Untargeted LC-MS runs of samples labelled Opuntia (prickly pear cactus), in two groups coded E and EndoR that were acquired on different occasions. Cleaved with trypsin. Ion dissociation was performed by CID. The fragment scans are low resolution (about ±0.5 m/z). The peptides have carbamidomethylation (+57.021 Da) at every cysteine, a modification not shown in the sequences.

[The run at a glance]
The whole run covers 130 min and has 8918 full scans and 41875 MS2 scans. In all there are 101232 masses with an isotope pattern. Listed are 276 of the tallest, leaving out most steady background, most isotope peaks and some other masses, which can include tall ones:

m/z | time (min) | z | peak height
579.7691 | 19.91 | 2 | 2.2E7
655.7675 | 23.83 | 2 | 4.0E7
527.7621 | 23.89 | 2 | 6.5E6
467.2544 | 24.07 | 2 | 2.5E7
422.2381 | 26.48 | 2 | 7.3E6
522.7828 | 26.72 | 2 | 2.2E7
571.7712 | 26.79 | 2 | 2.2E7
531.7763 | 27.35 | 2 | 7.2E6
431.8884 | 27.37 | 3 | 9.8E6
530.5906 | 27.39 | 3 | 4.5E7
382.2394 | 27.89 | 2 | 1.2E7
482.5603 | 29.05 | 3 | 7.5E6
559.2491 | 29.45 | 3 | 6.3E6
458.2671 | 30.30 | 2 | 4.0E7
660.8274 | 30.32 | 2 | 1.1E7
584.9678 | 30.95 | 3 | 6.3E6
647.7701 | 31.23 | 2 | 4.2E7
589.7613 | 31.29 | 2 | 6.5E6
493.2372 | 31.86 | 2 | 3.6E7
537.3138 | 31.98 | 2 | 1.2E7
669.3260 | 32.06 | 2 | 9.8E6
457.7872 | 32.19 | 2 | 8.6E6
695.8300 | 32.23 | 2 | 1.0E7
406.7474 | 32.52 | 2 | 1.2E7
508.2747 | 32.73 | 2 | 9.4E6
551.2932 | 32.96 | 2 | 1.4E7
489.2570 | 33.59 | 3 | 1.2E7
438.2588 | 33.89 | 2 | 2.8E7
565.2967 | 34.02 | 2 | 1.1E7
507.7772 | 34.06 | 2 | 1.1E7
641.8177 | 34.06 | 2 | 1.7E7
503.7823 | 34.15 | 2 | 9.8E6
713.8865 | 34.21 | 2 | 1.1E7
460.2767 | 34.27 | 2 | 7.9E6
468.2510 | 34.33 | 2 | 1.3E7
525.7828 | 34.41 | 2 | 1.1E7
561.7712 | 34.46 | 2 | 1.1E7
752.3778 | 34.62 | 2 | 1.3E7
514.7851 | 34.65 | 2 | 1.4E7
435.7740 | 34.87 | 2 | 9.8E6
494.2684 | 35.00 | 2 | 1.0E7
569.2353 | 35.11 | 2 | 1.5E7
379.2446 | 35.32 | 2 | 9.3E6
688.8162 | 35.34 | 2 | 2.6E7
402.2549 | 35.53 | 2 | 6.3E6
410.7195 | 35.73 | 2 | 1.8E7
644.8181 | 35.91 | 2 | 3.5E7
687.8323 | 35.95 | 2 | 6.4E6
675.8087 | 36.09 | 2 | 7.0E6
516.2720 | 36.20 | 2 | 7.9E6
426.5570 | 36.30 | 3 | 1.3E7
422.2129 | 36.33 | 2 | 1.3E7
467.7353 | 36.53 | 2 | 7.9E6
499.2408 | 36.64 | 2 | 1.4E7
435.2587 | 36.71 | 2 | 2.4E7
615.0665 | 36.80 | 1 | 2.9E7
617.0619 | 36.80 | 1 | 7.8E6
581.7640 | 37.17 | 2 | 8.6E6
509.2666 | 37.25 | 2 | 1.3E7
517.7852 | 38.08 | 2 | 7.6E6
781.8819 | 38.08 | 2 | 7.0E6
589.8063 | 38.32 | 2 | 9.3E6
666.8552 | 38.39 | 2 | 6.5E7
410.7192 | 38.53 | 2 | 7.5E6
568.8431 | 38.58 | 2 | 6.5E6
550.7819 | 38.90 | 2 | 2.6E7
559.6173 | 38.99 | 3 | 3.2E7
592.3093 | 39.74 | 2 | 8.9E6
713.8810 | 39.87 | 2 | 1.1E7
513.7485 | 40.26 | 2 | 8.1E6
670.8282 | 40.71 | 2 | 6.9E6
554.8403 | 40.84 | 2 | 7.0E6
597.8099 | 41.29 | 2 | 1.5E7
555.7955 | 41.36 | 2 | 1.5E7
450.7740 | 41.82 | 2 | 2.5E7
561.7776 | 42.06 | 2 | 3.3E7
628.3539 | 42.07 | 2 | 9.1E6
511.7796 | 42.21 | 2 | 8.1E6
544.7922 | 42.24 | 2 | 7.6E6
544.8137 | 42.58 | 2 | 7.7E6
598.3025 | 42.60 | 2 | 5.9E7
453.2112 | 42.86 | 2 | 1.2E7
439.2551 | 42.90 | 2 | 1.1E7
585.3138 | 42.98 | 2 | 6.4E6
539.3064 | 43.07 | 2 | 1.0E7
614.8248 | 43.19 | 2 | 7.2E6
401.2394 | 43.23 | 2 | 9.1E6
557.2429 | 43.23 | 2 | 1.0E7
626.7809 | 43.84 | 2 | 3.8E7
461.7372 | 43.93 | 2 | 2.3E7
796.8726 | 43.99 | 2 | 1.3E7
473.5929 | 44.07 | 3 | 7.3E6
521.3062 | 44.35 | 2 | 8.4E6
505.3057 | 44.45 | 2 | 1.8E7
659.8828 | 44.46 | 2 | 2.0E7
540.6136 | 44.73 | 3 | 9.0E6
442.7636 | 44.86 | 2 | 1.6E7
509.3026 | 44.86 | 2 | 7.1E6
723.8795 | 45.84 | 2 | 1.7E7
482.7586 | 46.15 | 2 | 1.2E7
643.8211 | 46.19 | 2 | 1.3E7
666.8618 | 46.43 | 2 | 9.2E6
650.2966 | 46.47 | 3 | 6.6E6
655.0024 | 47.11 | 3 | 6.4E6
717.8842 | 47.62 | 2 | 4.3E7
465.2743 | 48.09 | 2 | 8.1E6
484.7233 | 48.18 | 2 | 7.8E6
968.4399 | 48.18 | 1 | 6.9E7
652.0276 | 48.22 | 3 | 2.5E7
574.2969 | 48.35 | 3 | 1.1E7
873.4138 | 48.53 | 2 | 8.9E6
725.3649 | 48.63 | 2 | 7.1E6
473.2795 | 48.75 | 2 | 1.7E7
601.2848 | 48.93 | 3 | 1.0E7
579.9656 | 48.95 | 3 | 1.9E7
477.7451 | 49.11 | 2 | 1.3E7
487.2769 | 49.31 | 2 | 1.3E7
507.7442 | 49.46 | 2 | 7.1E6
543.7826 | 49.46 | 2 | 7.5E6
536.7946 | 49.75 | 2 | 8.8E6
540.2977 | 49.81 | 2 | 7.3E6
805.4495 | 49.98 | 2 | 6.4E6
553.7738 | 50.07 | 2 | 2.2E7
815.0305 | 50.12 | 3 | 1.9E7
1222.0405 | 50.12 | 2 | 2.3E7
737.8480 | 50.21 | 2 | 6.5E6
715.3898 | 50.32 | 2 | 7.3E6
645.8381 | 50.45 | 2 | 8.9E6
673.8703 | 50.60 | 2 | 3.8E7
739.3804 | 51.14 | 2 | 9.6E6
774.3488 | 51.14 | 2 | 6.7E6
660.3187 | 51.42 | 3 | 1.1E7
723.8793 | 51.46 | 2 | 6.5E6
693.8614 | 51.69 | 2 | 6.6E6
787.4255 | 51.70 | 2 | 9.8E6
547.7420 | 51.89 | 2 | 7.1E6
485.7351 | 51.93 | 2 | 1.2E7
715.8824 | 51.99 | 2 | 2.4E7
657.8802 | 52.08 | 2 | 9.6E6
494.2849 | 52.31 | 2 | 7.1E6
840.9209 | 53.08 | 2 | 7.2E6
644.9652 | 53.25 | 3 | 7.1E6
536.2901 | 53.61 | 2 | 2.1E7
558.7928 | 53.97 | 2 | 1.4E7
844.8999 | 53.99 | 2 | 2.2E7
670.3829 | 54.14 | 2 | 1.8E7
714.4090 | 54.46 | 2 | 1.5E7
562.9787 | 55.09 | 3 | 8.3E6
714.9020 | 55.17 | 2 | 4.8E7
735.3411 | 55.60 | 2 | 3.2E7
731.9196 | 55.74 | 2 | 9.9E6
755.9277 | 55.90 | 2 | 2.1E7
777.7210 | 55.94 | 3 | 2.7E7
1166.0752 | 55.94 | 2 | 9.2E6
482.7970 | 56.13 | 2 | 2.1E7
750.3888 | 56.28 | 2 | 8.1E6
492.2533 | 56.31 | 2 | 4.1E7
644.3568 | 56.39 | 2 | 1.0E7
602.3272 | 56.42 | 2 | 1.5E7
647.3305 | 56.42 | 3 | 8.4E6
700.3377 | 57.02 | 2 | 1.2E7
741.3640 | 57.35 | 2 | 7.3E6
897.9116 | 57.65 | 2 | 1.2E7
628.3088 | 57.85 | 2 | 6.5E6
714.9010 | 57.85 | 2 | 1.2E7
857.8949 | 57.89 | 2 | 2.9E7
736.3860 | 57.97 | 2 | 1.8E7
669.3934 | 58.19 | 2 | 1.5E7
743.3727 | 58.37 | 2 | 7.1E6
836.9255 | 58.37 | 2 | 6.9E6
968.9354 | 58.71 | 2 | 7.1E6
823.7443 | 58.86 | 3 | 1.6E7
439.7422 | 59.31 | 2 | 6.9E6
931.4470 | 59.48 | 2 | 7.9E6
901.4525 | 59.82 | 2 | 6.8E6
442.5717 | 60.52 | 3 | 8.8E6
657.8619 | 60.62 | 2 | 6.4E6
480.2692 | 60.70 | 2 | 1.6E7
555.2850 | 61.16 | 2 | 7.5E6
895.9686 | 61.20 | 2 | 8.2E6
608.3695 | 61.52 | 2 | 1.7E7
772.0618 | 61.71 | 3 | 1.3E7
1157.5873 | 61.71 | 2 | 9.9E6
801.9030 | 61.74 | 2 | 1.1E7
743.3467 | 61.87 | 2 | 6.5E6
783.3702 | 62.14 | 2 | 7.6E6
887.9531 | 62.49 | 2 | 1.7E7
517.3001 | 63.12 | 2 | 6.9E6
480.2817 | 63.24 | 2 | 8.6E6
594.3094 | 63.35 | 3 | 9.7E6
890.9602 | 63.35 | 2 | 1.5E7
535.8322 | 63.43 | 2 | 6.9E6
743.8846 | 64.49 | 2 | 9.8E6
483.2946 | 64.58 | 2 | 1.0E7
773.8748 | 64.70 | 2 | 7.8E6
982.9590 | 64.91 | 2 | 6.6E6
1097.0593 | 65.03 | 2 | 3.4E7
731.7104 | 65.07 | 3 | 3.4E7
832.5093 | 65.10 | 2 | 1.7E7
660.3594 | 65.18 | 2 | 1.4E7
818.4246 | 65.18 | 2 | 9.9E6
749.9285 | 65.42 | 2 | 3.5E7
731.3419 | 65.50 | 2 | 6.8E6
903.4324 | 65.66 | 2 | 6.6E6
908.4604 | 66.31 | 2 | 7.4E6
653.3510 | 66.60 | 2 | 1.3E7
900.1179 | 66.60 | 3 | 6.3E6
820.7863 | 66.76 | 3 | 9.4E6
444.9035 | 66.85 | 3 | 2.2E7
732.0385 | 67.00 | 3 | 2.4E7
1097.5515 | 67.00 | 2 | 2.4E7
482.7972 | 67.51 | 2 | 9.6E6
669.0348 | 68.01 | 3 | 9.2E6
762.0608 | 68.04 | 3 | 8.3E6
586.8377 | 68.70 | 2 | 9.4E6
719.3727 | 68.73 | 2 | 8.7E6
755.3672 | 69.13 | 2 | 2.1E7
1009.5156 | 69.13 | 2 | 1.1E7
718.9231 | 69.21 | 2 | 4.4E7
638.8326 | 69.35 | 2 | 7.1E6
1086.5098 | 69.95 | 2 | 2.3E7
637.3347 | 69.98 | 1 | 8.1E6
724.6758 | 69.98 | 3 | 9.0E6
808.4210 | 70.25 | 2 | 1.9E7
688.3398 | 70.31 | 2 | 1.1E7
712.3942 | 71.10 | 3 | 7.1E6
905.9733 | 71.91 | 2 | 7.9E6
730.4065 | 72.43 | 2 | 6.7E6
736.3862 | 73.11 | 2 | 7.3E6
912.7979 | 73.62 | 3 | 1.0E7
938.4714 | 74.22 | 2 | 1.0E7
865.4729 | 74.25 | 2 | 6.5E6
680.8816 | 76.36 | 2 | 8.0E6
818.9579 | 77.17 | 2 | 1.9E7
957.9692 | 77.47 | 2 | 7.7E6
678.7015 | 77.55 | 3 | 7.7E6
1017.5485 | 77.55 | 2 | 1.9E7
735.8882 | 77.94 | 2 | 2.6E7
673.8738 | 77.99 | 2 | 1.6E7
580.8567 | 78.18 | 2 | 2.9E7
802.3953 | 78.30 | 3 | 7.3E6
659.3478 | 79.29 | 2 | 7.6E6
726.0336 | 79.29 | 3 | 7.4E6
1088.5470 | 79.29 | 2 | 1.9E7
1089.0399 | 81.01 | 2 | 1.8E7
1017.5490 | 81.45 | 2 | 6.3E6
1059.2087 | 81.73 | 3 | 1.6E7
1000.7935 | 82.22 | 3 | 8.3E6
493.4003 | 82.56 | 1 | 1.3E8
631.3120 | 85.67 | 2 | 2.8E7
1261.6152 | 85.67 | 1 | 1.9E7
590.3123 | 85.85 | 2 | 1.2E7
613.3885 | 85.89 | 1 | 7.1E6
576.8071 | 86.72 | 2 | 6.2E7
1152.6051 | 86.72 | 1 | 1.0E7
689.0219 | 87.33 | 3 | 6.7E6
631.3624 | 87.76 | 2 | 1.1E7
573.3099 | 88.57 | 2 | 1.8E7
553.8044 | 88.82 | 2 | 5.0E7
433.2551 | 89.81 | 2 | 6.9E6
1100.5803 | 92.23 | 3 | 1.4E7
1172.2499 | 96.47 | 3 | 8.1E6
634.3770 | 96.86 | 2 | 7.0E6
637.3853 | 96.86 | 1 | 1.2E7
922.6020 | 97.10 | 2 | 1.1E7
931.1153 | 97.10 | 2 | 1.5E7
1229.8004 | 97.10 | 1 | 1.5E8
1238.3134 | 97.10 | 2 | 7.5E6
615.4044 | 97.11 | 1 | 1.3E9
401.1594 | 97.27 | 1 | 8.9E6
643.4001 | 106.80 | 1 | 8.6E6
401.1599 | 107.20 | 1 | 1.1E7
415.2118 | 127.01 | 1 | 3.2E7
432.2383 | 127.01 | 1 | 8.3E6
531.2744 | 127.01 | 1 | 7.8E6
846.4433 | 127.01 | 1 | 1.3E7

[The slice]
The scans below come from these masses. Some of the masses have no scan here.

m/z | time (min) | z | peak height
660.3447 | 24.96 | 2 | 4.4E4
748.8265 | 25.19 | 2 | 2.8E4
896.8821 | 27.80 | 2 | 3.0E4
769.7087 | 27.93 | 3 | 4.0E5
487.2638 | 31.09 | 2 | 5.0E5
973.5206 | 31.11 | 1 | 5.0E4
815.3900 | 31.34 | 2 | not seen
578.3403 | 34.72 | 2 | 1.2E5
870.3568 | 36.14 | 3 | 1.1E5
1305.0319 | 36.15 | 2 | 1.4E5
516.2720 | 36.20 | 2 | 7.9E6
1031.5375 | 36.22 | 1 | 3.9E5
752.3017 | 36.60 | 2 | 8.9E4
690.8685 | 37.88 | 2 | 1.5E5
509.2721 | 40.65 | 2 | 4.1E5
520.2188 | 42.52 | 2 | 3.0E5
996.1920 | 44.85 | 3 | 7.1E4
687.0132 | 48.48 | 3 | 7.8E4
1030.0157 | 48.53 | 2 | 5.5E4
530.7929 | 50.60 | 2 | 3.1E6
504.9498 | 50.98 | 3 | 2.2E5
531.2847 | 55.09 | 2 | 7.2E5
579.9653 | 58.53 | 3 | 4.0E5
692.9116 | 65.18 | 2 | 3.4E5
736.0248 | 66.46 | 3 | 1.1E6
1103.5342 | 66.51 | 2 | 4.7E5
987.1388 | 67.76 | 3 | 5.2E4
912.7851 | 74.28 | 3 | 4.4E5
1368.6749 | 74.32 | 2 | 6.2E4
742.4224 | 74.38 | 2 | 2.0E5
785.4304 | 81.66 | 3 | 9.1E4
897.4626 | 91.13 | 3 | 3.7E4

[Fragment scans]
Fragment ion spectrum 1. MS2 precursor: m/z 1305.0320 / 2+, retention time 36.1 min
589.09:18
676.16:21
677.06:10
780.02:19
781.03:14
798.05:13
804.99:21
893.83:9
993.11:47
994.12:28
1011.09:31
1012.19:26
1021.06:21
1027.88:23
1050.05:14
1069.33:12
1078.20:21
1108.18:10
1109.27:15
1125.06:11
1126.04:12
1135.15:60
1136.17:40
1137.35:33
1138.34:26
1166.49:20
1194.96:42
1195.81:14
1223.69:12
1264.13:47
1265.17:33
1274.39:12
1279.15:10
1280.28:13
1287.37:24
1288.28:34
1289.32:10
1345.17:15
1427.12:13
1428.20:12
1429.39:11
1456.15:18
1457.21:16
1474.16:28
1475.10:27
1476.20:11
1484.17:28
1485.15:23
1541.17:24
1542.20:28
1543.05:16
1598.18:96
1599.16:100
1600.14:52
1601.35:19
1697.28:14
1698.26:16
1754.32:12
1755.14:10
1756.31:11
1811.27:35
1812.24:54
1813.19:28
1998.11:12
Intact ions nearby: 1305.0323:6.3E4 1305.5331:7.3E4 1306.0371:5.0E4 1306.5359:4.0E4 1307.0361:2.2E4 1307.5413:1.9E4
Candidates:
  YGGGGYGGEGGVGGGYEGGSEESSEEPK - 99%
Fragment assignments: 589.09 = y5 | 676.16 = y6 | 677.06 = y6 iso1 | 780.02 = b9-H2O | 798.05 = b9 | 804.99 = y7 | 993.11 = b12-H2O | 994.12 = b12-H2O iso1 | 1011.09 = b12 | 1021.06 = y9 | 1027.88 = y22++ | 1050.05 = b13-H2O | 1078.20 = y10 | 1109.27 = y23++ | 1125.06 = b14 | 1135.15 = y11 | 1136.17 = y11 iso1 | 1194.96 = y26++ | 1264.13 = y12 | 1265.17 = y12 iso1 | 1345.17 = b16 | 1427.12 = y13 | 1428.20 = y13 iso1 | 1456.15 = b17-H2O | 1457.21 = b17-H2O iso1 | 1474.16 = b17 | 1475.10 = b17 iso1 | 1484.17 = y14 | 1485.15 = y14 iso1 | 1541.17 = y15 | 1542.20 = y15 iso1 | 1598.18 = y16 | 1599.16 = y16 iso1 | 1697.28 = y17 | 1698.26 = y17 iso1 | 1754.32 = y18 | 1755.14 = y18 iso1 | 1811.27 = y19

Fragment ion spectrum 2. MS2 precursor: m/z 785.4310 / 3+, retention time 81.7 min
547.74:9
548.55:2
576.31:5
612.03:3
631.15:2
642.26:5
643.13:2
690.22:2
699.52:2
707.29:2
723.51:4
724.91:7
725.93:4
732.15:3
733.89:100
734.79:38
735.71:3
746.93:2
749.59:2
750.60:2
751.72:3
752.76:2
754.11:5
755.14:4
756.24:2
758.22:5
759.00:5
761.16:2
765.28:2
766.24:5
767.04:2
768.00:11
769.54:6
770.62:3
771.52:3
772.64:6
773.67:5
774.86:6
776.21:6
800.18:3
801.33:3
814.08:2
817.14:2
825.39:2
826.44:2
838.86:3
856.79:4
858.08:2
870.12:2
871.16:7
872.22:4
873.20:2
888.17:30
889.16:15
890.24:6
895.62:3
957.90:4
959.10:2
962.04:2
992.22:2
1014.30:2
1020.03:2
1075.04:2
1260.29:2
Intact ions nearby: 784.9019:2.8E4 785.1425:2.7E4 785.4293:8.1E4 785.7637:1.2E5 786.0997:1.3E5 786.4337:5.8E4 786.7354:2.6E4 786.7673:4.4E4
Candidates:
  FLDTNLAIPFAGPPLNTPSLQK - 60%
  something else - 40%
Fragment assignments: 547.74 = y10++ | 576.31 = y11++ | 612.03 = y12++ | 733.89 = y14++ | 888.17 = b8 | 889.16 = b8 iso1

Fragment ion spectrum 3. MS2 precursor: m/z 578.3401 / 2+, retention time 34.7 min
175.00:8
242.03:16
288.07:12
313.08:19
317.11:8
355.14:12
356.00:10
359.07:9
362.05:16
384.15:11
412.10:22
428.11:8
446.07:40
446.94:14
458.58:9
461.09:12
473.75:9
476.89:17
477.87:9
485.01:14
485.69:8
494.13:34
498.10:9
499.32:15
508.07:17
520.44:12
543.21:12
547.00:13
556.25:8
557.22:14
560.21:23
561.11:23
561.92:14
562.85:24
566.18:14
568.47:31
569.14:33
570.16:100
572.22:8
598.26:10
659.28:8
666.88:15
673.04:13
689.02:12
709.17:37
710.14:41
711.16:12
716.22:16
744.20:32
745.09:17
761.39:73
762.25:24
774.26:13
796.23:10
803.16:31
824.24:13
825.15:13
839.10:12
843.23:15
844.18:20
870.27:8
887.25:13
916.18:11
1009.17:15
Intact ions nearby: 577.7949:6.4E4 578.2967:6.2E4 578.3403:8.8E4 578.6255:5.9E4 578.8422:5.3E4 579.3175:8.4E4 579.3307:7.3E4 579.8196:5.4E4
Candidates:
  VAAAVAQVEAVK - 99%
Fragment assignments: 242.03 = b3 | 313.08 = b4 | 317.11 = y3 | 384.15 = a5 | 412.10 = b5 | 428.11 = y4-H2O | 446.07 = y4 | 446.94 = y4 iso1 | 569.14 = parent-H2O++ | 570.16 = parent-NH3++ | 673.04 = y6 | 710.14 = b8 | 711.16 = b8 iso1 | 744.20 = y7 | 745.09 = y7 iso1 | 839.10 = b9 | 843.23 = y8

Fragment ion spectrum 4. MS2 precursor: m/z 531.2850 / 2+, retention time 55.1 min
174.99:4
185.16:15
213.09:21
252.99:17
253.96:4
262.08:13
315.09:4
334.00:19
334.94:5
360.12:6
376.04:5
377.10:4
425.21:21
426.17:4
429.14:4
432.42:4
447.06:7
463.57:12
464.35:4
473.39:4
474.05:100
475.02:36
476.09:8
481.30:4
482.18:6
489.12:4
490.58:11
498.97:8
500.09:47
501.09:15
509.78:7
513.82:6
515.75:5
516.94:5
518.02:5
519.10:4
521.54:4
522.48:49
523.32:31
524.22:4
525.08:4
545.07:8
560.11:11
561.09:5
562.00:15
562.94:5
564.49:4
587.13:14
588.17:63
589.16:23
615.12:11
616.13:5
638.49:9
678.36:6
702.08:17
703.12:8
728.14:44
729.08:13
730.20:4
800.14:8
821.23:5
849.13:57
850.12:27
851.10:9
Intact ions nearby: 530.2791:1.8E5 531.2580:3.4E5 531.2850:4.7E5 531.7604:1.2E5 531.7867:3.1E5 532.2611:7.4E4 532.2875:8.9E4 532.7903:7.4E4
Candidates:
  VLFDIPN(deam)SR - 98%
Fragment assignments: 174.99 = y1 | 185.16 = a2 | 213.09 = b2 | 262.08 = y2 | 425.21 = y7++ | 474.05 = y4 | 522.48 = parent-H2O++ | 587.13 = y5 | 588.17 = b5 | 589.16 = b5 iso1 | 702.08 = y6 | 703.12 = y6 iso1 | 800.14 = b7 | 849.13 = y7 | 850.12 = y7 iso1

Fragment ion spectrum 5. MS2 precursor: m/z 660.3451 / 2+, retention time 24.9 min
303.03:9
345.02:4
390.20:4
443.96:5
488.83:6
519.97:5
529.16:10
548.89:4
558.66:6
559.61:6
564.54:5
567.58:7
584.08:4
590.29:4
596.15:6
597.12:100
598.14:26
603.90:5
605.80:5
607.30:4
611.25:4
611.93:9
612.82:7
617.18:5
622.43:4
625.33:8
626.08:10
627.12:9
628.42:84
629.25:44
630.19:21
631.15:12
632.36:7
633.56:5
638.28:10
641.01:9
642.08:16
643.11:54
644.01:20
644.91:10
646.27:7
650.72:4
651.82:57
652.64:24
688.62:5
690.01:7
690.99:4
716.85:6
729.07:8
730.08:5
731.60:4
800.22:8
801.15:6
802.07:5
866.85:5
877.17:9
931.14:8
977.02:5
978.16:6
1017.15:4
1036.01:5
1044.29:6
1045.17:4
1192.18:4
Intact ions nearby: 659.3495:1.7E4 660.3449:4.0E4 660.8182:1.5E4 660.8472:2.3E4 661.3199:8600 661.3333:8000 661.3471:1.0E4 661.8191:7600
Candidates:
  KM(ox)IMAVTPEQR - 50%
  KMIM(ox)AVTPEQR - 45%
The site of the modification is ambiguous.
Fragment assignments for the leading candidate: 303.03 = y2 | 519.97 = b4 | 529.16 = y4 | 596.15 = y10++ | 800.22 = y7 | 931.14 = y8 | 1044.29 = y9 | 1045.17 = y9 iso1

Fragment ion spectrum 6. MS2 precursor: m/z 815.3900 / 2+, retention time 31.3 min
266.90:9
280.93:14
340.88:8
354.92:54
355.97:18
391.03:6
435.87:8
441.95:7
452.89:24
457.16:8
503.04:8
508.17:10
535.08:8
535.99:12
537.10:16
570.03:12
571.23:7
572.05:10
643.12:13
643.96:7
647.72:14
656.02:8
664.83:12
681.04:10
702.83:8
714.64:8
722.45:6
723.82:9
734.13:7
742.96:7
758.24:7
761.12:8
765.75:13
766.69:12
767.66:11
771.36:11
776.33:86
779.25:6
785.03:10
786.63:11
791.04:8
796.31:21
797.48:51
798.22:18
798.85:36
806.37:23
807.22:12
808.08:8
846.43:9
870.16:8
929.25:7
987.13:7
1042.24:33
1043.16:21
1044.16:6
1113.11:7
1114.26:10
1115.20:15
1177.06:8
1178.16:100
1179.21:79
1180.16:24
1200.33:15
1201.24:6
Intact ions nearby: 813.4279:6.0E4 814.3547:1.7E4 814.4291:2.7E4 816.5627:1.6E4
Candidates:
  SDVQSAN(deam)GNIADNPVK - 80%
  something else - 20%
Fragment assignments: 435.87 = y8++ | 457.16 = y4 | 570.03 = b6-H2O | 572.05 = y5 | 643.12 = y6 | 664.83 = y13++ | 742.96 = b8-NH3 | 806.37 = parent-H2O++ | 870.16 = y8 | 987.13 = b10 | 1042.24 = y10 | 1043.16 = y10 iso1 | 1200.33 = y12 | 1201.24 = y12 iso1

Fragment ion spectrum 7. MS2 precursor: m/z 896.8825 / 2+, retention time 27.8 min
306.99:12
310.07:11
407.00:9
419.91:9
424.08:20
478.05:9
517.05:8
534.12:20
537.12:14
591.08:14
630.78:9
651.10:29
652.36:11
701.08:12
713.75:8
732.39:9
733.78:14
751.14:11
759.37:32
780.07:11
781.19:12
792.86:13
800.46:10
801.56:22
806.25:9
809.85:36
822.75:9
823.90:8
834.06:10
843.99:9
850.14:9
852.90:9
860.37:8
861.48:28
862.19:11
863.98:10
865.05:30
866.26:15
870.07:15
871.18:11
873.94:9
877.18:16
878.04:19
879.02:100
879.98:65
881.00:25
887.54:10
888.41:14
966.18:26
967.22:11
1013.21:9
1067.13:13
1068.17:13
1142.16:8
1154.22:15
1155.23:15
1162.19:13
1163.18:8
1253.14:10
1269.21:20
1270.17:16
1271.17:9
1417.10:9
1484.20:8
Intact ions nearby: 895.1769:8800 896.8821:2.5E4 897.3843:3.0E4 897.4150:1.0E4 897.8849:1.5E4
Candidates:
  SSTTM(ox)DSTADENLNYK - 99%
Fragment assignments: 310.07 = y2 | 407.00 = y3-NH3 | 424.08 = y3 | 534.12 = y9++ | 537.12 = y4 | 651.10 = y5 | 759.37 = y13++ | 780.07 = y6 | 809.85 = y14++ | 877.18 = y7-H2O | 887.54 = parent-H2O++ | 966.18 = y8 | 967.22 = y8 iso1 | 1013.21 = b10 | 1067.13 = y9 | 1142.16 = b11 | 1154.22 = y10 | 1269.21 = y11 | 1270.17 = y11 iso1

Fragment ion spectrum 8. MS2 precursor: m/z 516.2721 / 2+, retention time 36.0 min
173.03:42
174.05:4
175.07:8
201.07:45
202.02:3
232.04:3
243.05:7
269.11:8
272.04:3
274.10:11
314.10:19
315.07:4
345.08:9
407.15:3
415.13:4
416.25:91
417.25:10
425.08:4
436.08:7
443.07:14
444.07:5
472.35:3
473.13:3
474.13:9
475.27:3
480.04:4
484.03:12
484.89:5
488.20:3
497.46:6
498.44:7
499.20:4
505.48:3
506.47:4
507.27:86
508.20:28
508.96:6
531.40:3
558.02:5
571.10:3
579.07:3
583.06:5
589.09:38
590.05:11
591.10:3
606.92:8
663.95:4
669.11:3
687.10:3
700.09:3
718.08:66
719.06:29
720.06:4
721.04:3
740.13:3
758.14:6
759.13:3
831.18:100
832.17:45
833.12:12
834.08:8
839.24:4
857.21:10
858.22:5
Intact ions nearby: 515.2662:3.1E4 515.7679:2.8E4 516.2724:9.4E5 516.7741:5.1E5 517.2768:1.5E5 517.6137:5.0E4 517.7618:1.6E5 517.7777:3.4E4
Candidates:
  SLLEDEAVR - 99%
Fragment assignments: 173.03 = a2 | 175.07 = y1 | 201.07 = b2 | 274.10 = y2 | 314.10 = b3 | 345.08 = y3 | 416.25 = y7++ | 425.08 = b4-H2O | 443.07 = b4 | 444.07 = b4 iso1 | 474.13 = y4 | 475.27 = y4 iso1 | 507.27 = parent-H2O++ | 558.02 = b5 | 571.10 = y5-H2O | 589.09 = y5 | 590.05 = y5 iso1 | 669.11 = b6-H2O | 687.10 = b6 | 718.08 = y6 | 719.06 = y6 iso1 | 740.13 = b7-H2O | 758.14 = b7 | 759.13 = b7 iso1 | 831.18 = y7 | 832.17 = y7 iso1 | 839.24 = b8-H2O | 857.21 = b8 | 858.22 = b8 iso1

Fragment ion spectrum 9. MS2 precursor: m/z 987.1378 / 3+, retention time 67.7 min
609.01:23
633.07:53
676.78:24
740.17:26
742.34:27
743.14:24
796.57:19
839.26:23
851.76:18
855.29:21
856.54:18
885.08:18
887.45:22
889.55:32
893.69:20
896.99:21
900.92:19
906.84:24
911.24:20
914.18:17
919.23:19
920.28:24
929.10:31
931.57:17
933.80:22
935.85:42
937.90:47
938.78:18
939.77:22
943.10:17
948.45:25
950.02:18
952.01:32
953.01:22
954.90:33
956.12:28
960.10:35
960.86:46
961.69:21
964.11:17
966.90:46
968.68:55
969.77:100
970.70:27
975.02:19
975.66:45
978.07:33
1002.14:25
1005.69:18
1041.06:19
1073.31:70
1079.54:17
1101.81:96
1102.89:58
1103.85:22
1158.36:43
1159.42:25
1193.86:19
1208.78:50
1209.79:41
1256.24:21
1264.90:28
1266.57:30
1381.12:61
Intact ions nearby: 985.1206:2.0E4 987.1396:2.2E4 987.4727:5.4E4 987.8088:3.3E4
Candidates:
  QATLETLGYLCEEVSPDVVDQDHVNK - 90%
Fragment assignments: 676.78 = y12++ | 740.17 = y6 | 855.29 = y7 or y15++ | 887.45 = b16-H2O++ or y23+++ | 935.85 = y16++ | 1073.31 = y18++ | 1101.81 = y19++ or b20-H2O++ | 1158.36 = y20++ | 1381.12 = y24++

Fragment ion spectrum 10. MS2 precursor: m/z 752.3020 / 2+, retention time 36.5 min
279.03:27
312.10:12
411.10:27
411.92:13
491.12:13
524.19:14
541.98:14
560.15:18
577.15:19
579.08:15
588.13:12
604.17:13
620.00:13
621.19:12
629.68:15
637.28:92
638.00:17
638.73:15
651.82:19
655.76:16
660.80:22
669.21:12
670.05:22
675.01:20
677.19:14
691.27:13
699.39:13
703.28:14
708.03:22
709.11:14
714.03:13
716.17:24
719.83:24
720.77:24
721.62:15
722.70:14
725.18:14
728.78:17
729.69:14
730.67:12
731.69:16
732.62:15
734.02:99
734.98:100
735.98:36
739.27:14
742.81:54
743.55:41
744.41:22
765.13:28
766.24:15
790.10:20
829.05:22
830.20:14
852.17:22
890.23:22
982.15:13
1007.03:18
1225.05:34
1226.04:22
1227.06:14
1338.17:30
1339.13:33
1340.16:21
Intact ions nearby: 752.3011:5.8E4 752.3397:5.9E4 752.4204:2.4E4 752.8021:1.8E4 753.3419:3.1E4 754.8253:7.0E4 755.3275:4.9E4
Candidates:
  KCGTLDDGCSMIM(ox) - 75%
  KCGTLDDGCSM(ox)IM - 20%
The site of the modification is ambiguous.
Fragment assignments for the leading candidate: 279.03 = y2 | 541.98 = b5-H2O | 560.15 = b5 | 675.01 = b6 | 714.03 = y6 | 742.81 = parent-H2O++ | 790.10 = b7 | 829.05 = y7 | 830.20 = y7 iso1 | 1007.03 = b9 | 1225.05 = b11 | 1226.04 = b11 iso1 | 1338.17 = b12

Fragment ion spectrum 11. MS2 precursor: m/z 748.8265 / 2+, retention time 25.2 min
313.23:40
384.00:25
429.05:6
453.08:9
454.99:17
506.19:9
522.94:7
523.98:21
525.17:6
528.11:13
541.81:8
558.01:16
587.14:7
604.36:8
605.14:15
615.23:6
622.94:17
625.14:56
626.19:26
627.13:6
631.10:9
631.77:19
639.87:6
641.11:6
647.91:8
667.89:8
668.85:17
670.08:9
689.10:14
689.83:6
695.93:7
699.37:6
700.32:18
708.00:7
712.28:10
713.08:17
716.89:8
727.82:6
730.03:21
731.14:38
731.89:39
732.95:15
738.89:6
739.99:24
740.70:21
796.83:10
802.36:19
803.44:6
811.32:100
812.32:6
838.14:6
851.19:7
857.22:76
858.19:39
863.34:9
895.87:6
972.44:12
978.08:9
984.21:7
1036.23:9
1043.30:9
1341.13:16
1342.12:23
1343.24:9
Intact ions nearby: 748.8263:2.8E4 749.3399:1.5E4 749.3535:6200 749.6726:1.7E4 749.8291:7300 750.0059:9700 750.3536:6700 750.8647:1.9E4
Candidates:
  GCATEDGHSEIAIH - 40%
  something else - 60%
Fragment assignments: 453.08 = y4 | 739.99 = parent-H2O++ | 863.34 = y8

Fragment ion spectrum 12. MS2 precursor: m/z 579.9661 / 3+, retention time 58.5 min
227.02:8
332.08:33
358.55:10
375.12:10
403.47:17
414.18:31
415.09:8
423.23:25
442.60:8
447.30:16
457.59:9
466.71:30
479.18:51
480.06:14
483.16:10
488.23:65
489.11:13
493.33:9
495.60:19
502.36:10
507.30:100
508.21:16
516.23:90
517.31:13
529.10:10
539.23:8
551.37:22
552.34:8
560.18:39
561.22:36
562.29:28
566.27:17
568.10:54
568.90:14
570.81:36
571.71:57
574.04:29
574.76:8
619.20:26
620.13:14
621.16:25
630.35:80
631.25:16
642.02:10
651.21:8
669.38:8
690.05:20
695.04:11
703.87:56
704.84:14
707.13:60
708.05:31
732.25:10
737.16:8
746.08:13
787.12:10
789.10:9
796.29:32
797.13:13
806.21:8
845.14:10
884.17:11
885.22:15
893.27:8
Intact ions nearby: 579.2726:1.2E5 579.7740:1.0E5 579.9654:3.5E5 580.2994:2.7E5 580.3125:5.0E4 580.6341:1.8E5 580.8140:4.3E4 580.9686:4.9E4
Candidates:
  SRFDLPESVEVFGQK - 99%
Fragment assignments: 227.02 = b2-NH3 | 332.08 = y3 | 423.23 = b7++ | 447.30 = y8++ | 466.71 = b8++ | 479.18 = y4 | 480.06 = y4 iso1 | 516.23 = b9++ | 560.18 = y10++ or y5-H2O | 574.04 = parent-H2O+++ | 619.20 = b5 | 620.13 = b5 iso1 | 630.35 = b11++ | 703.87 = b12++ | 707.13 = y6 | 708.05 = y6 iso1 | 732.25 = b13++ | 796.29 = b14++ | 806.21 = y7 | 845.14 = b7 | 893.27 = y8

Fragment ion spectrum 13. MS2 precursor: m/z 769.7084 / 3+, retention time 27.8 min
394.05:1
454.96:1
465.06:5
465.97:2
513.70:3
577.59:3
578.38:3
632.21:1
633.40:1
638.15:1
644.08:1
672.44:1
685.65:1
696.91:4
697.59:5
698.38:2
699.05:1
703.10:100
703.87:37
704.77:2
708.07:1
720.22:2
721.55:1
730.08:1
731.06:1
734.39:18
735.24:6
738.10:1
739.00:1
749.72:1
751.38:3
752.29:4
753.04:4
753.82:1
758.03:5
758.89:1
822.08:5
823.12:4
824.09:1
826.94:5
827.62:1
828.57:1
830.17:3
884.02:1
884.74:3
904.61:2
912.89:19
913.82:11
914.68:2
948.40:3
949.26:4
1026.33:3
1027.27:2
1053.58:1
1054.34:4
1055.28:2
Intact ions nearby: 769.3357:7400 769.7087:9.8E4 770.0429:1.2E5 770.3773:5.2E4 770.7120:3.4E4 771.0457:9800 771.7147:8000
Candidates:
  EAPNAGDNAPSEKPVGEPVETAK - 99%
Fragment assignments: 703.10 = y21+++ | 734.39 = y14++ | 751.38 = b8-H2O | 752.29 = b8-NH3 | 826.94 = y16++ | 884.74 = y17++ | 912.89 = y18++ | 948.40 = y19++ | 1054.34 = y21++

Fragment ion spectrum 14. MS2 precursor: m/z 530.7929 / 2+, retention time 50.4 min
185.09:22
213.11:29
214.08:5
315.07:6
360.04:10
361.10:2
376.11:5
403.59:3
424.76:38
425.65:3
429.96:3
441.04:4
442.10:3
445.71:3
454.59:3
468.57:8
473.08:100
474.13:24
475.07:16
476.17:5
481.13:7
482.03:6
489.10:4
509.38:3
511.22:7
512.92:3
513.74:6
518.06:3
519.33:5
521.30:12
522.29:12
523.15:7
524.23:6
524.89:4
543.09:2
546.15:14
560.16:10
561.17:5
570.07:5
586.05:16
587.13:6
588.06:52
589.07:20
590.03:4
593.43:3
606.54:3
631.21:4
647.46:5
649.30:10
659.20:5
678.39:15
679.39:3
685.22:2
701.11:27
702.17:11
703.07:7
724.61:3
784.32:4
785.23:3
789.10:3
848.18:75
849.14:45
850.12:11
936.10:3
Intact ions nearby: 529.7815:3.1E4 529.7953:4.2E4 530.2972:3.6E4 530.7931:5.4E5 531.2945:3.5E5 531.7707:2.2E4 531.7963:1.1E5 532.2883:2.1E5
Compared with scan 4, the neutral mass is about 0.98 Da lighter. Shared peaks include scan 4's b2, b5 and y7++.
Candidates:
  VLFDIPNSR - 99%
Fragment assignments: 185.09 = a2 | 213.11 = b2 | 360.04 = b3 | 361.10 = b3 iso1 | 376.11 = y3 | 424.76 = y7++ | 473.08 = y4 | 474.13 = y4 iso1 | 560.16 = a5 | 570.07 = b5-H2O | 586.05 = y5 | 587.13 = y5 iso1 | 588.06 = b5 | 589.07 = b5 iso1 | 685.22 = b6 | 701.11 = y6 | 702.17 = y6 iso1 | 848.18 = y7 | 849.14 = y7 iso1

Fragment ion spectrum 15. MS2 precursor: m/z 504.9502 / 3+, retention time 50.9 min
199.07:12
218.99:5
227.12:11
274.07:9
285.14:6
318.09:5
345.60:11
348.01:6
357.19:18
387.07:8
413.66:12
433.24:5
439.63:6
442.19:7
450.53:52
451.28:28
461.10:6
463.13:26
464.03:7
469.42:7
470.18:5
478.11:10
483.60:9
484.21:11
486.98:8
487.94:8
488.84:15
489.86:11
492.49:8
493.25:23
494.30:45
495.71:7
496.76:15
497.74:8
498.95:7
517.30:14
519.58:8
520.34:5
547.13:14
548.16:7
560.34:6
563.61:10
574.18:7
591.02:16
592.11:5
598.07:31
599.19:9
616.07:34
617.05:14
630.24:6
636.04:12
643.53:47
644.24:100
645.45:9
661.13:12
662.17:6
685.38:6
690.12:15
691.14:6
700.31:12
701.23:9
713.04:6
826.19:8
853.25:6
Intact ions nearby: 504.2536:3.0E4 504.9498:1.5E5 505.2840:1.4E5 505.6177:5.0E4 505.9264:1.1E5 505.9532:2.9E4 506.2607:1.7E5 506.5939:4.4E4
Candidates:
  IIFHPSTGLCIVR - 95%
Fragment assignments: 227.12 = b2 | 274.07 = y2 | 484.21 = b9++ | 547.13 = y4 | 644.24 = y11++ | 700.31 = y12++ or y6-NH3

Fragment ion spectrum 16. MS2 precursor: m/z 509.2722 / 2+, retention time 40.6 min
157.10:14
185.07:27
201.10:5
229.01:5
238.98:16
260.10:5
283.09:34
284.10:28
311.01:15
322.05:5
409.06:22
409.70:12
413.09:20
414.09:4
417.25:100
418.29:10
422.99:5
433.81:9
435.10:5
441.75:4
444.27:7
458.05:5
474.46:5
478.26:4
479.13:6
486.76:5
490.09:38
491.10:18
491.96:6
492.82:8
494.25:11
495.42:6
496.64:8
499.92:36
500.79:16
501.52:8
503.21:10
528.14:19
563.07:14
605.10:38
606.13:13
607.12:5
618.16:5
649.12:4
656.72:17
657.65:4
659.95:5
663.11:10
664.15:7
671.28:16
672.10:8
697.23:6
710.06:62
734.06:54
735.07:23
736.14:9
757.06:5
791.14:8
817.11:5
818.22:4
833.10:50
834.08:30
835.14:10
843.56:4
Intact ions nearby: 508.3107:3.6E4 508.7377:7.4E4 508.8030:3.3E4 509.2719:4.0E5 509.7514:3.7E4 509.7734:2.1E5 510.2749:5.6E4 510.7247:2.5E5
Candidates:
  ALVEDPAFR - 99%
Fragment assignments: 157.10 = a2 or y1-H2O | 185.07 = b2 | 322.05 = y2 | 413.09 = b4 | 414.09 = b4 iso1 | 417.25 = y7++ | 490.09 = y4 | 499.92 = parent-H2O++ | 528.14 = b5 | 605.10 = y5 | 606.13 = y5 iso1 | 734.06 = y6 | 735.07 = y6 iso1 | 833.10 = y7 | 834.08 = y7 iso1

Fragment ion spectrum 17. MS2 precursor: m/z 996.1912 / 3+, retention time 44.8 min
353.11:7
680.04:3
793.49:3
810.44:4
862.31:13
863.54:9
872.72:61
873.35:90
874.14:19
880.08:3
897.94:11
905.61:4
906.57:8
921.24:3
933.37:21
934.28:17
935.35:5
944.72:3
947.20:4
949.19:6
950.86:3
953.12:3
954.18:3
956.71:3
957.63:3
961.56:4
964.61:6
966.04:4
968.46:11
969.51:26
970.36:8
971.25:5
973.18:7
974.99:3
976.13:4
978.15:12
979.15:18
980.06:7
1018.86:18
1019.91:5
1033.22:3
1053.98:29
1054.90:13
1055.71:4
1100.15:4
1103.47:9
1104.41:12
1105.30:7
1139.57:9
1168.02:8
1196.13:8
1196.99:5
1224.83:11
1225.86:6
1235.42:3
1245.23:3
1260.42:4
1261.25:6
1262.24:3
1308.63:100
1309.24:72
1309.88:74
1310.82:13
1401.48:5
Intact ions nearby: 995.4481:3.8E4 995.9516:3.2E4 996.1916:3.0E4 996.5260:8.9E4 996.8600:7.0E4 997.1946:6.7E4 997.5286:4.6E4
Candidates:
  LASVPAGGGAVAVAAAPAGGAAAAGGAAAEPAKEEK - 90%
Fragment assignments: 862.31 = y20++ or b11-H2O | 872.72 = y32+++ | 880.08 = b23++ | 897.94 = y21++ | 906.57 = b24-H2O++ | 933.37 = y22++ or b12-H2O | 1018.86 = y24++ | 1053.98 = y25++ | 1103.47 = y26++ or b14-H2O | 1139.57 = y12-H2O or y27++ | 1168.02 = y28++ | 1196.13 = y29++ | 1224.83 = y30++ | 1260.42 = y31++ | 1308.63 = y32++

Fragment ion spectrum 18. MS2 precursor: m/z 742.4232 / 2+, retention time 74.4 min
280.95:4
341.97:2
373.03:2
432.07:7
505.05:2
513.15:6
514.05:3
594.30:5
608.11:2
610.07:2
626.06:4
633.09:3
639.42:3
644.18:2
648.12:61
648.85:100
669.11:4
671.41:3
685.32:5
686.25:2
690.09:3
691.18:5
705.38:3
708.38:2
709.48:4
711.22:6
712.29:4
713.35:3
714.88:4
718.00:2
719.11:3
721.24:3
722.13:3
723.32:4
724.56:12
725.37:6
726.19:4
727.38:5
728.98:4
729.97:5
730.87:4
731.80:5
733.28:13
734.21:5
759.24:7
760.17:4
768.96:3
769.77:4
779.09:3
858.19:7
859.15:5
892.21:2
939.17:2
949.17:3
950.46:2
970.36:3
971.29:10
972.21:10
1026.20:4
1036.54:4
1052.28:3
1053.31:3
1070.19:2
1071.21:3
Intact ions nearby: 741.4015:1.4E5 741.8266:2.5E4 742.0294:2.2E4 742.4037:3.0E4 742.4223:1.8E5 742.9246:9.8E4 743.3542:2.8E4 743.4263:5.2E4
Candidates:
  TSPQVIVDVLDLGK - 98%
Fragment assignments: 432.07 = y4 | 513.15 = b5 | 514.05 = b5 iso1 | 608.11 = b6-H2O | 644.18 = y6 | 648.85 = y12++ | 733.28 = parent-H2O++ | 759.24 = y7 | 760.17 = y7 iso1 | 971.29 = y9

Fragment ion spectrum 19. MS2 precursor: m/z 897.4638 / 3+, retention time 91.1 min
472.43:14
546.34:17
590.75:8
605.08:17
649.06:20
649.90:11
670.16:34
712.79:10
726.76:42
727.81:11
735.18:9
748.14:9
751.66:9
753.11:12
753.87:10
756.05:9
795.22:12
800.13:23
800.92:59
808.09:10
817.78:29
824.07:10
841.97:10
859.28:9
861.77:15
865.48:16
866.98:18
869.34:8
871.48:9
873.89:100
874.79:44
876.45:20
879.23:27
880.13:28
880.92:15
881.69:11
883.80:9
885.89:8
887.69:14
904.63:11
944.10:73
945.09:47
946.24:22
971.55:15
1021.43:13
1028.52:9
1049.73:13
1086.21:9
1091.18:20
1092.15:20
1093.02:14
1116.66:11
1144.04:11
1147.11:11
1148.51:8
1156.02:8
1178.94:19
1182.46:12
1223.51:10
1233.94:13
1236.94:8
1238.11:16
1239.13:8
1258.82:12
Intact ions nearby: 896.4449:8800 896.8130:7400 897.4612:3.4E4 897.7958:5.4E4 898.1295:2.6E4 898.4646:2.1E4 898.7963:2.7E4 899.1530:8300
Candidates:
  LANLPDKDIVEMIFFPVVNEACR - 90%
Fragment assignments: 649.06 = y5 | 649.90 = y5 iso1 | 670.16 = b12++ | 726.76 = b13++ | 748.14 = y6 | 800.92 = b14++ | 873.89 = b15++ | 944.10 = y8 | 945.09 = y8 iso1 | 1021.43 = b18++ | 1091.18 = y9 | 1238.11 = y10 | 1239.13 = y10 iso1

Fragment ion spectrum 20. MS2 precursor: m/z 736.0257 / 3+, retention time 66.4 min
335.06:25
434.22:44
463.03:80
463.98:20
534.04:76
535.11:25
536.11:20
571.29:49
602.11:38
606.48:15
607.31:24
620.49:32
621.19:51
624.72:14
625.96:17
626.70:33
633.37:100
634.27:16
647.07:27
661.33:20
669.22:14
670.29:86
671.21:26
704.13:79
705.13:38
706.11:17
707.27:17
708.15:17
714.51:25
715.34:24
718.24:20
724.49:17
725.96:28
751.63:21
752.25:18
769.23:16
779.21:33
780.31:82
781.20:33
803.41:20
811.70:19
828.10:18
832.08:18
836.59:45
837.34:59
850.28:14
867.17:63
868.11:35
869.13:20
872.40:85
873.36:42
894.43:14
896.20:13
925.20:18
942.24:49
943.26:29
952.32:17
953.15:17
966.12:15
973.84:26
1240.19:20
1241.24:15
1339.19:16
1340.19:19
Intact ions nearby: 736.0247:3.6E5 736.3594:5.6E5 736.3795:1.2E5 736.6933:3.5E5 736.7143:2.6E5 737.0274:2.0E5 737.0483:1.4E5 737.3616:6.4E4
Candidates:
  FIASSYGTGENIVYGLAQCR - 99%
Fragment assignments: 335.06 = y2 or b6++ | 434.22 = y7++ | 463.03 = y3 | 463.98 = y3 iso1 | 534.04 = y4 | 535.11 = y4 iso1 | 621.19 = b12++ | 647.07 = y5 | 669.22 = b6 | 670.29 = b13++ | 704.13 = y6 | 705.13 = y6 iso1 | 751.63 = b14++ | 769.23 = y14++ | 780.31 = b15++ | 837.34 = b16++ | 867.17 = y7 | 868.11 = y7 iso1 | 872.40 = b17++ | 894.43 = y16++ | 973.84 = y18++

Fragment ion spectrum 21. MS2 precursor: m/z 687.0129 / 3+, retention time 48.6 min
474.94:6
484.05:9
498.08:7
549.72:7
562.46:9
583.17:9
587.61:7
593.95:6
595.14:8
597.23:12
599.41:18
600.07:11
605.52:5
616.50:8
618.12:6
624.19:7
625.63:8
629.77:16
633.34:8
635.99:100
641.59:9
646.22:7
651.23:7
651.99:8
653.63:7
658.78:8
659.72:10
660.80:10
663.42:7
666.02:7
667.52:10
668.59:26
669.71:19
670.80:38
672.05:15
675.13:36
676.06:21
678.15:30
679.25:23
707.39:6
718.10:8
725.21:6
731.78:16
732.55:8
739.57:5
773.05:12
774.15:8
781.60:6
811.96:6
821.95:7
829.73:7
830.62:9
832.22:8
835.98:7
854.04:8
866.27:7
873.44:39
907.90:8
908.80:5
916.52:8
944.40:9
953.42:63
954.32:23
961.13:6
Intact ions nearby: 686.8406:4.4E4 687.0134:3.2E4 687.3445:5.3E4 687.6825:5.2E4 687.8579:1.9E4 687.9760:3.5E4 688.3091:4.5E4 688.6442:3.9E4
Candidates:
  ILTAVVQGMNANETNNDVR - 90%
Fragment assignments: 597.23 = b6 | 731.78 = y13++ | 781.60 = y14++ | 944.40 = y8-NH3

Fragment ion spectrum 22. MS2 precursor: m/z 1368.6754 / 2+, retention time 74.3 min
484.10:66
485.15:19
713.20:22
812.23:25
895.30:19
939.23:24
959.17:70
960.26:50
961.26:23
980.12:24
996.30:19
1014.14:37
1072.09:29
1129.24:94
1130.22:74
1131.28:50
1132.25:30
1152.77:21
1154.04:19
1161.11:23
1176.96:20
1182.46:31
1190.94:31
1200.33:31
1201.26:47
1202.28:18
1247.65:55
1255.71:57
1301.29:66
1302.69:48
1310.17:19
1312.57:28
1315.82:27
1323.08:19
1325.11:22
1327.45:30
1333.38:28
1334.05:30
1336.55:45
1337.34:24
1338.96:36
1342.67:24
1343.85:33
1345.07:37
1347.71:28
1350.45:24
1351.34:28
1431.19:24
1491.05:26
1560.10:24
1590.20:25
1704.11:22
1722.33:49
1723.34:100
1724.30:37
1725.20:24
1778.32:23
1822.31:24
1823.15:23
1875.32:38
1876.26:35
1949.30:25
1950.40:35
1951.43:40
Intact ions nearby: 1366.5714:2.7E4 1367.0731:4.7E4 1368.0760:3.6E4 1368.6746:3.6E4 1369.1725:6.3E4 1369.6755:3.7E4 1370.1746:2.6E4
Candidates:
  LEGDSATIQVYEETAGLM(ox)VNDPVLR - 99%
Fragment assignments: 484.10 = y4 | 485.15 = y4 iso1 | 713.20 = y6 | 812.23 = y7 | 959.17 = y8 | 960.26 = y8 iso1 | 996.30 = b10-H2O | 1014.14 = b10 | 1072.09 = y9 | 1129.24 = y10 | 1130.22 = y10 iso1 | 1200.33 = y11 | 1247.65 = y23++ | 1301.29 = y12

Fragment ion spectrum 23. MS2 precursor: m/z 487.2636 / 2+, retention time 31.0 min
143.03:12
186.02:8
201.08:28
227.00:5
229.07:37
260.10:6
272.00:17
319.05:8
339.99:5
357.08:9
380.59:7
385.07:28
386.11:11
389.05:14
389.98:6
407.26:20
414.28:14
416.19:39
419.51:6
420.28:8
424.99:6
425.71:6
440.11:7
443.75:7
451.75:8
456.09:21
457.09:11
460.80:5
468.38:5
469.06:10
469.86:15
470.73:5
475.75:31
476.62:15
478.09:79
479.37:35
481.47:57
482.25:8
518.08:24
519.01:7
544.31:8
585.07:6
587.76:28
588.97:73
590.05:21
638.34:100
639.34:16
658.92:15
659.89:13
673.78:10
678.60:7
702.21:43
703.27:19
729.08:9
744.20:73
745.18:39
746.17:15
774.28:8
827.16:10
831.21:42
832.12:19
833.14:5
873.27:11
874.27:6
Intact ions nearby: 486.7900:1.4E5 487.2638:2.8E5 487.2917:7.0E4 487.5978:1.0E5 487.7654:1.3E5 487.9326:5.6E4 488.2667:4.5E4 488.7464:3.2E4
Candidates:
  AAELAEIEK - 99%
Fragment assignments: 143.03 = b2 | 272.00 = b3 | 357.08 = a4 | 385.07 = b4 | 389.05 = y3 | 416.19 = y7++ | 451.75 = y8++ | 456.09 = b5 | 478.09 = parent-H2O++ | 518.08 = y4 | 519.01 = y4 iso1 | 585.07 = b6 | 588.97 = y5 | 590.05 = y5 iso1 | 702.21 = y6 | 703.27 = y6 iso1 | 827.16 = b8 | 831.21 = y7 | 832.12 = y7 iso1

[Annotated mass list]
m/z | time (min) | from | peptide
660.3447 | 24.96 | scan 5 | KM(ox)IMAVTPEQR (site uncertain)
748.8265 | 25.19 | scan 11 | GCATEDGHSEIAIH (only a guess)
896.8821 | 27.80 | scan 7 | SSTTM(ox)DSTADENLNYK
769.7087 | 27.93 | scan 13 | EAPNAGDNAPSEKPVGEPVETAK
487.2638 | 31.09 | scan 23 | AAELAEIEK
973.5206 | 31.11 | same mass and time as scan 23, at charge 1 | AAELAEIEK
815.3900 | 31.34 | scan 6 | SDVQSAN(deam)GNIADNPVK (uncertain)
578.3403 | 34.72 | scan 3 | VAAAVAQVEAVK
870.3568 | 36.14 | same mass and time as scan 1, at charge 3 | YGGGGYGGEGGVGGGYEGGSEESSEEPK
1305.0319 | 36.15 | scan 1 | YGGGGYGGEGGVGGGYEGGSEESSEEPK
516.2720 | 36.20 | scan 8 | SLLEDEAVR
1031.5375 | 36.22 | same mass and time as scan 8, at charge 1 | SLLEDEAVR
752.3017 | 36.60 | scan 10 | KCGTLDDGCSMIM(ox) (site uncertain)
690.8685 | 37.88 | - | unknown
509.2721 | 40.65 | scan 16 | ALVEDPAFR
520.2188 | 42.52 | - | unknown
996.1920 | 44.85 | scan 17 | LASVPAGGGAVAVAAAPAGGAAAAGGAAAEPAKEEK
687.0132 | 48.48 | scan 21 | ILTAVVQGMNANETNNDVR
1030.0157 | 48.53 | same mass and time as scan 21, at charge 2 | ILTAVVQGMNANETNNDVR
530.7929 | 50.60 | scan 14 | VLFDIPNSR
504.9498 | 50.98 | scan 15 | IIFHPSTGLCIVR
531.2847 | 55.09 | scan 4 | VLFDIPN(deam)SR
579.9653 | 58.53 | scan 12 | SRFDLPESVEVFGQK
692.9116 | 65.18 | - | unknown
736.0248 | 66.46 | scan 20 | FIASSYGTGENIVYGLAQCR
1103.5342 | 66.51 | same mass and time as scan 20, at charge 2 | FIASSYGTGENIVYGLAQCR
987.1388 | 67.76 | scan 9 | QATLETLGYLCEEVSPDVVDQDHVNK
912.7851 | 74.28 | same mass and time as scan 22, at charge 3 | LEGDSATIQVYEETAGLM(ox)VNDPVLR
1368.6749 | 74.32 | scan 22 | LEGDSATIQVYEETAGLM(ox)VNDPVLR
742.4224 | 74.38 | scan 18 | TSPQVIVDVLDLGK
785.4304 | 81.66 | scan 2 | FLDTNLAIPFAGPPLNTPSLQK (uncertain)
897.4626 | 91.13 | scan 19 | LANLPDKDIVEMIFFPVVNEACR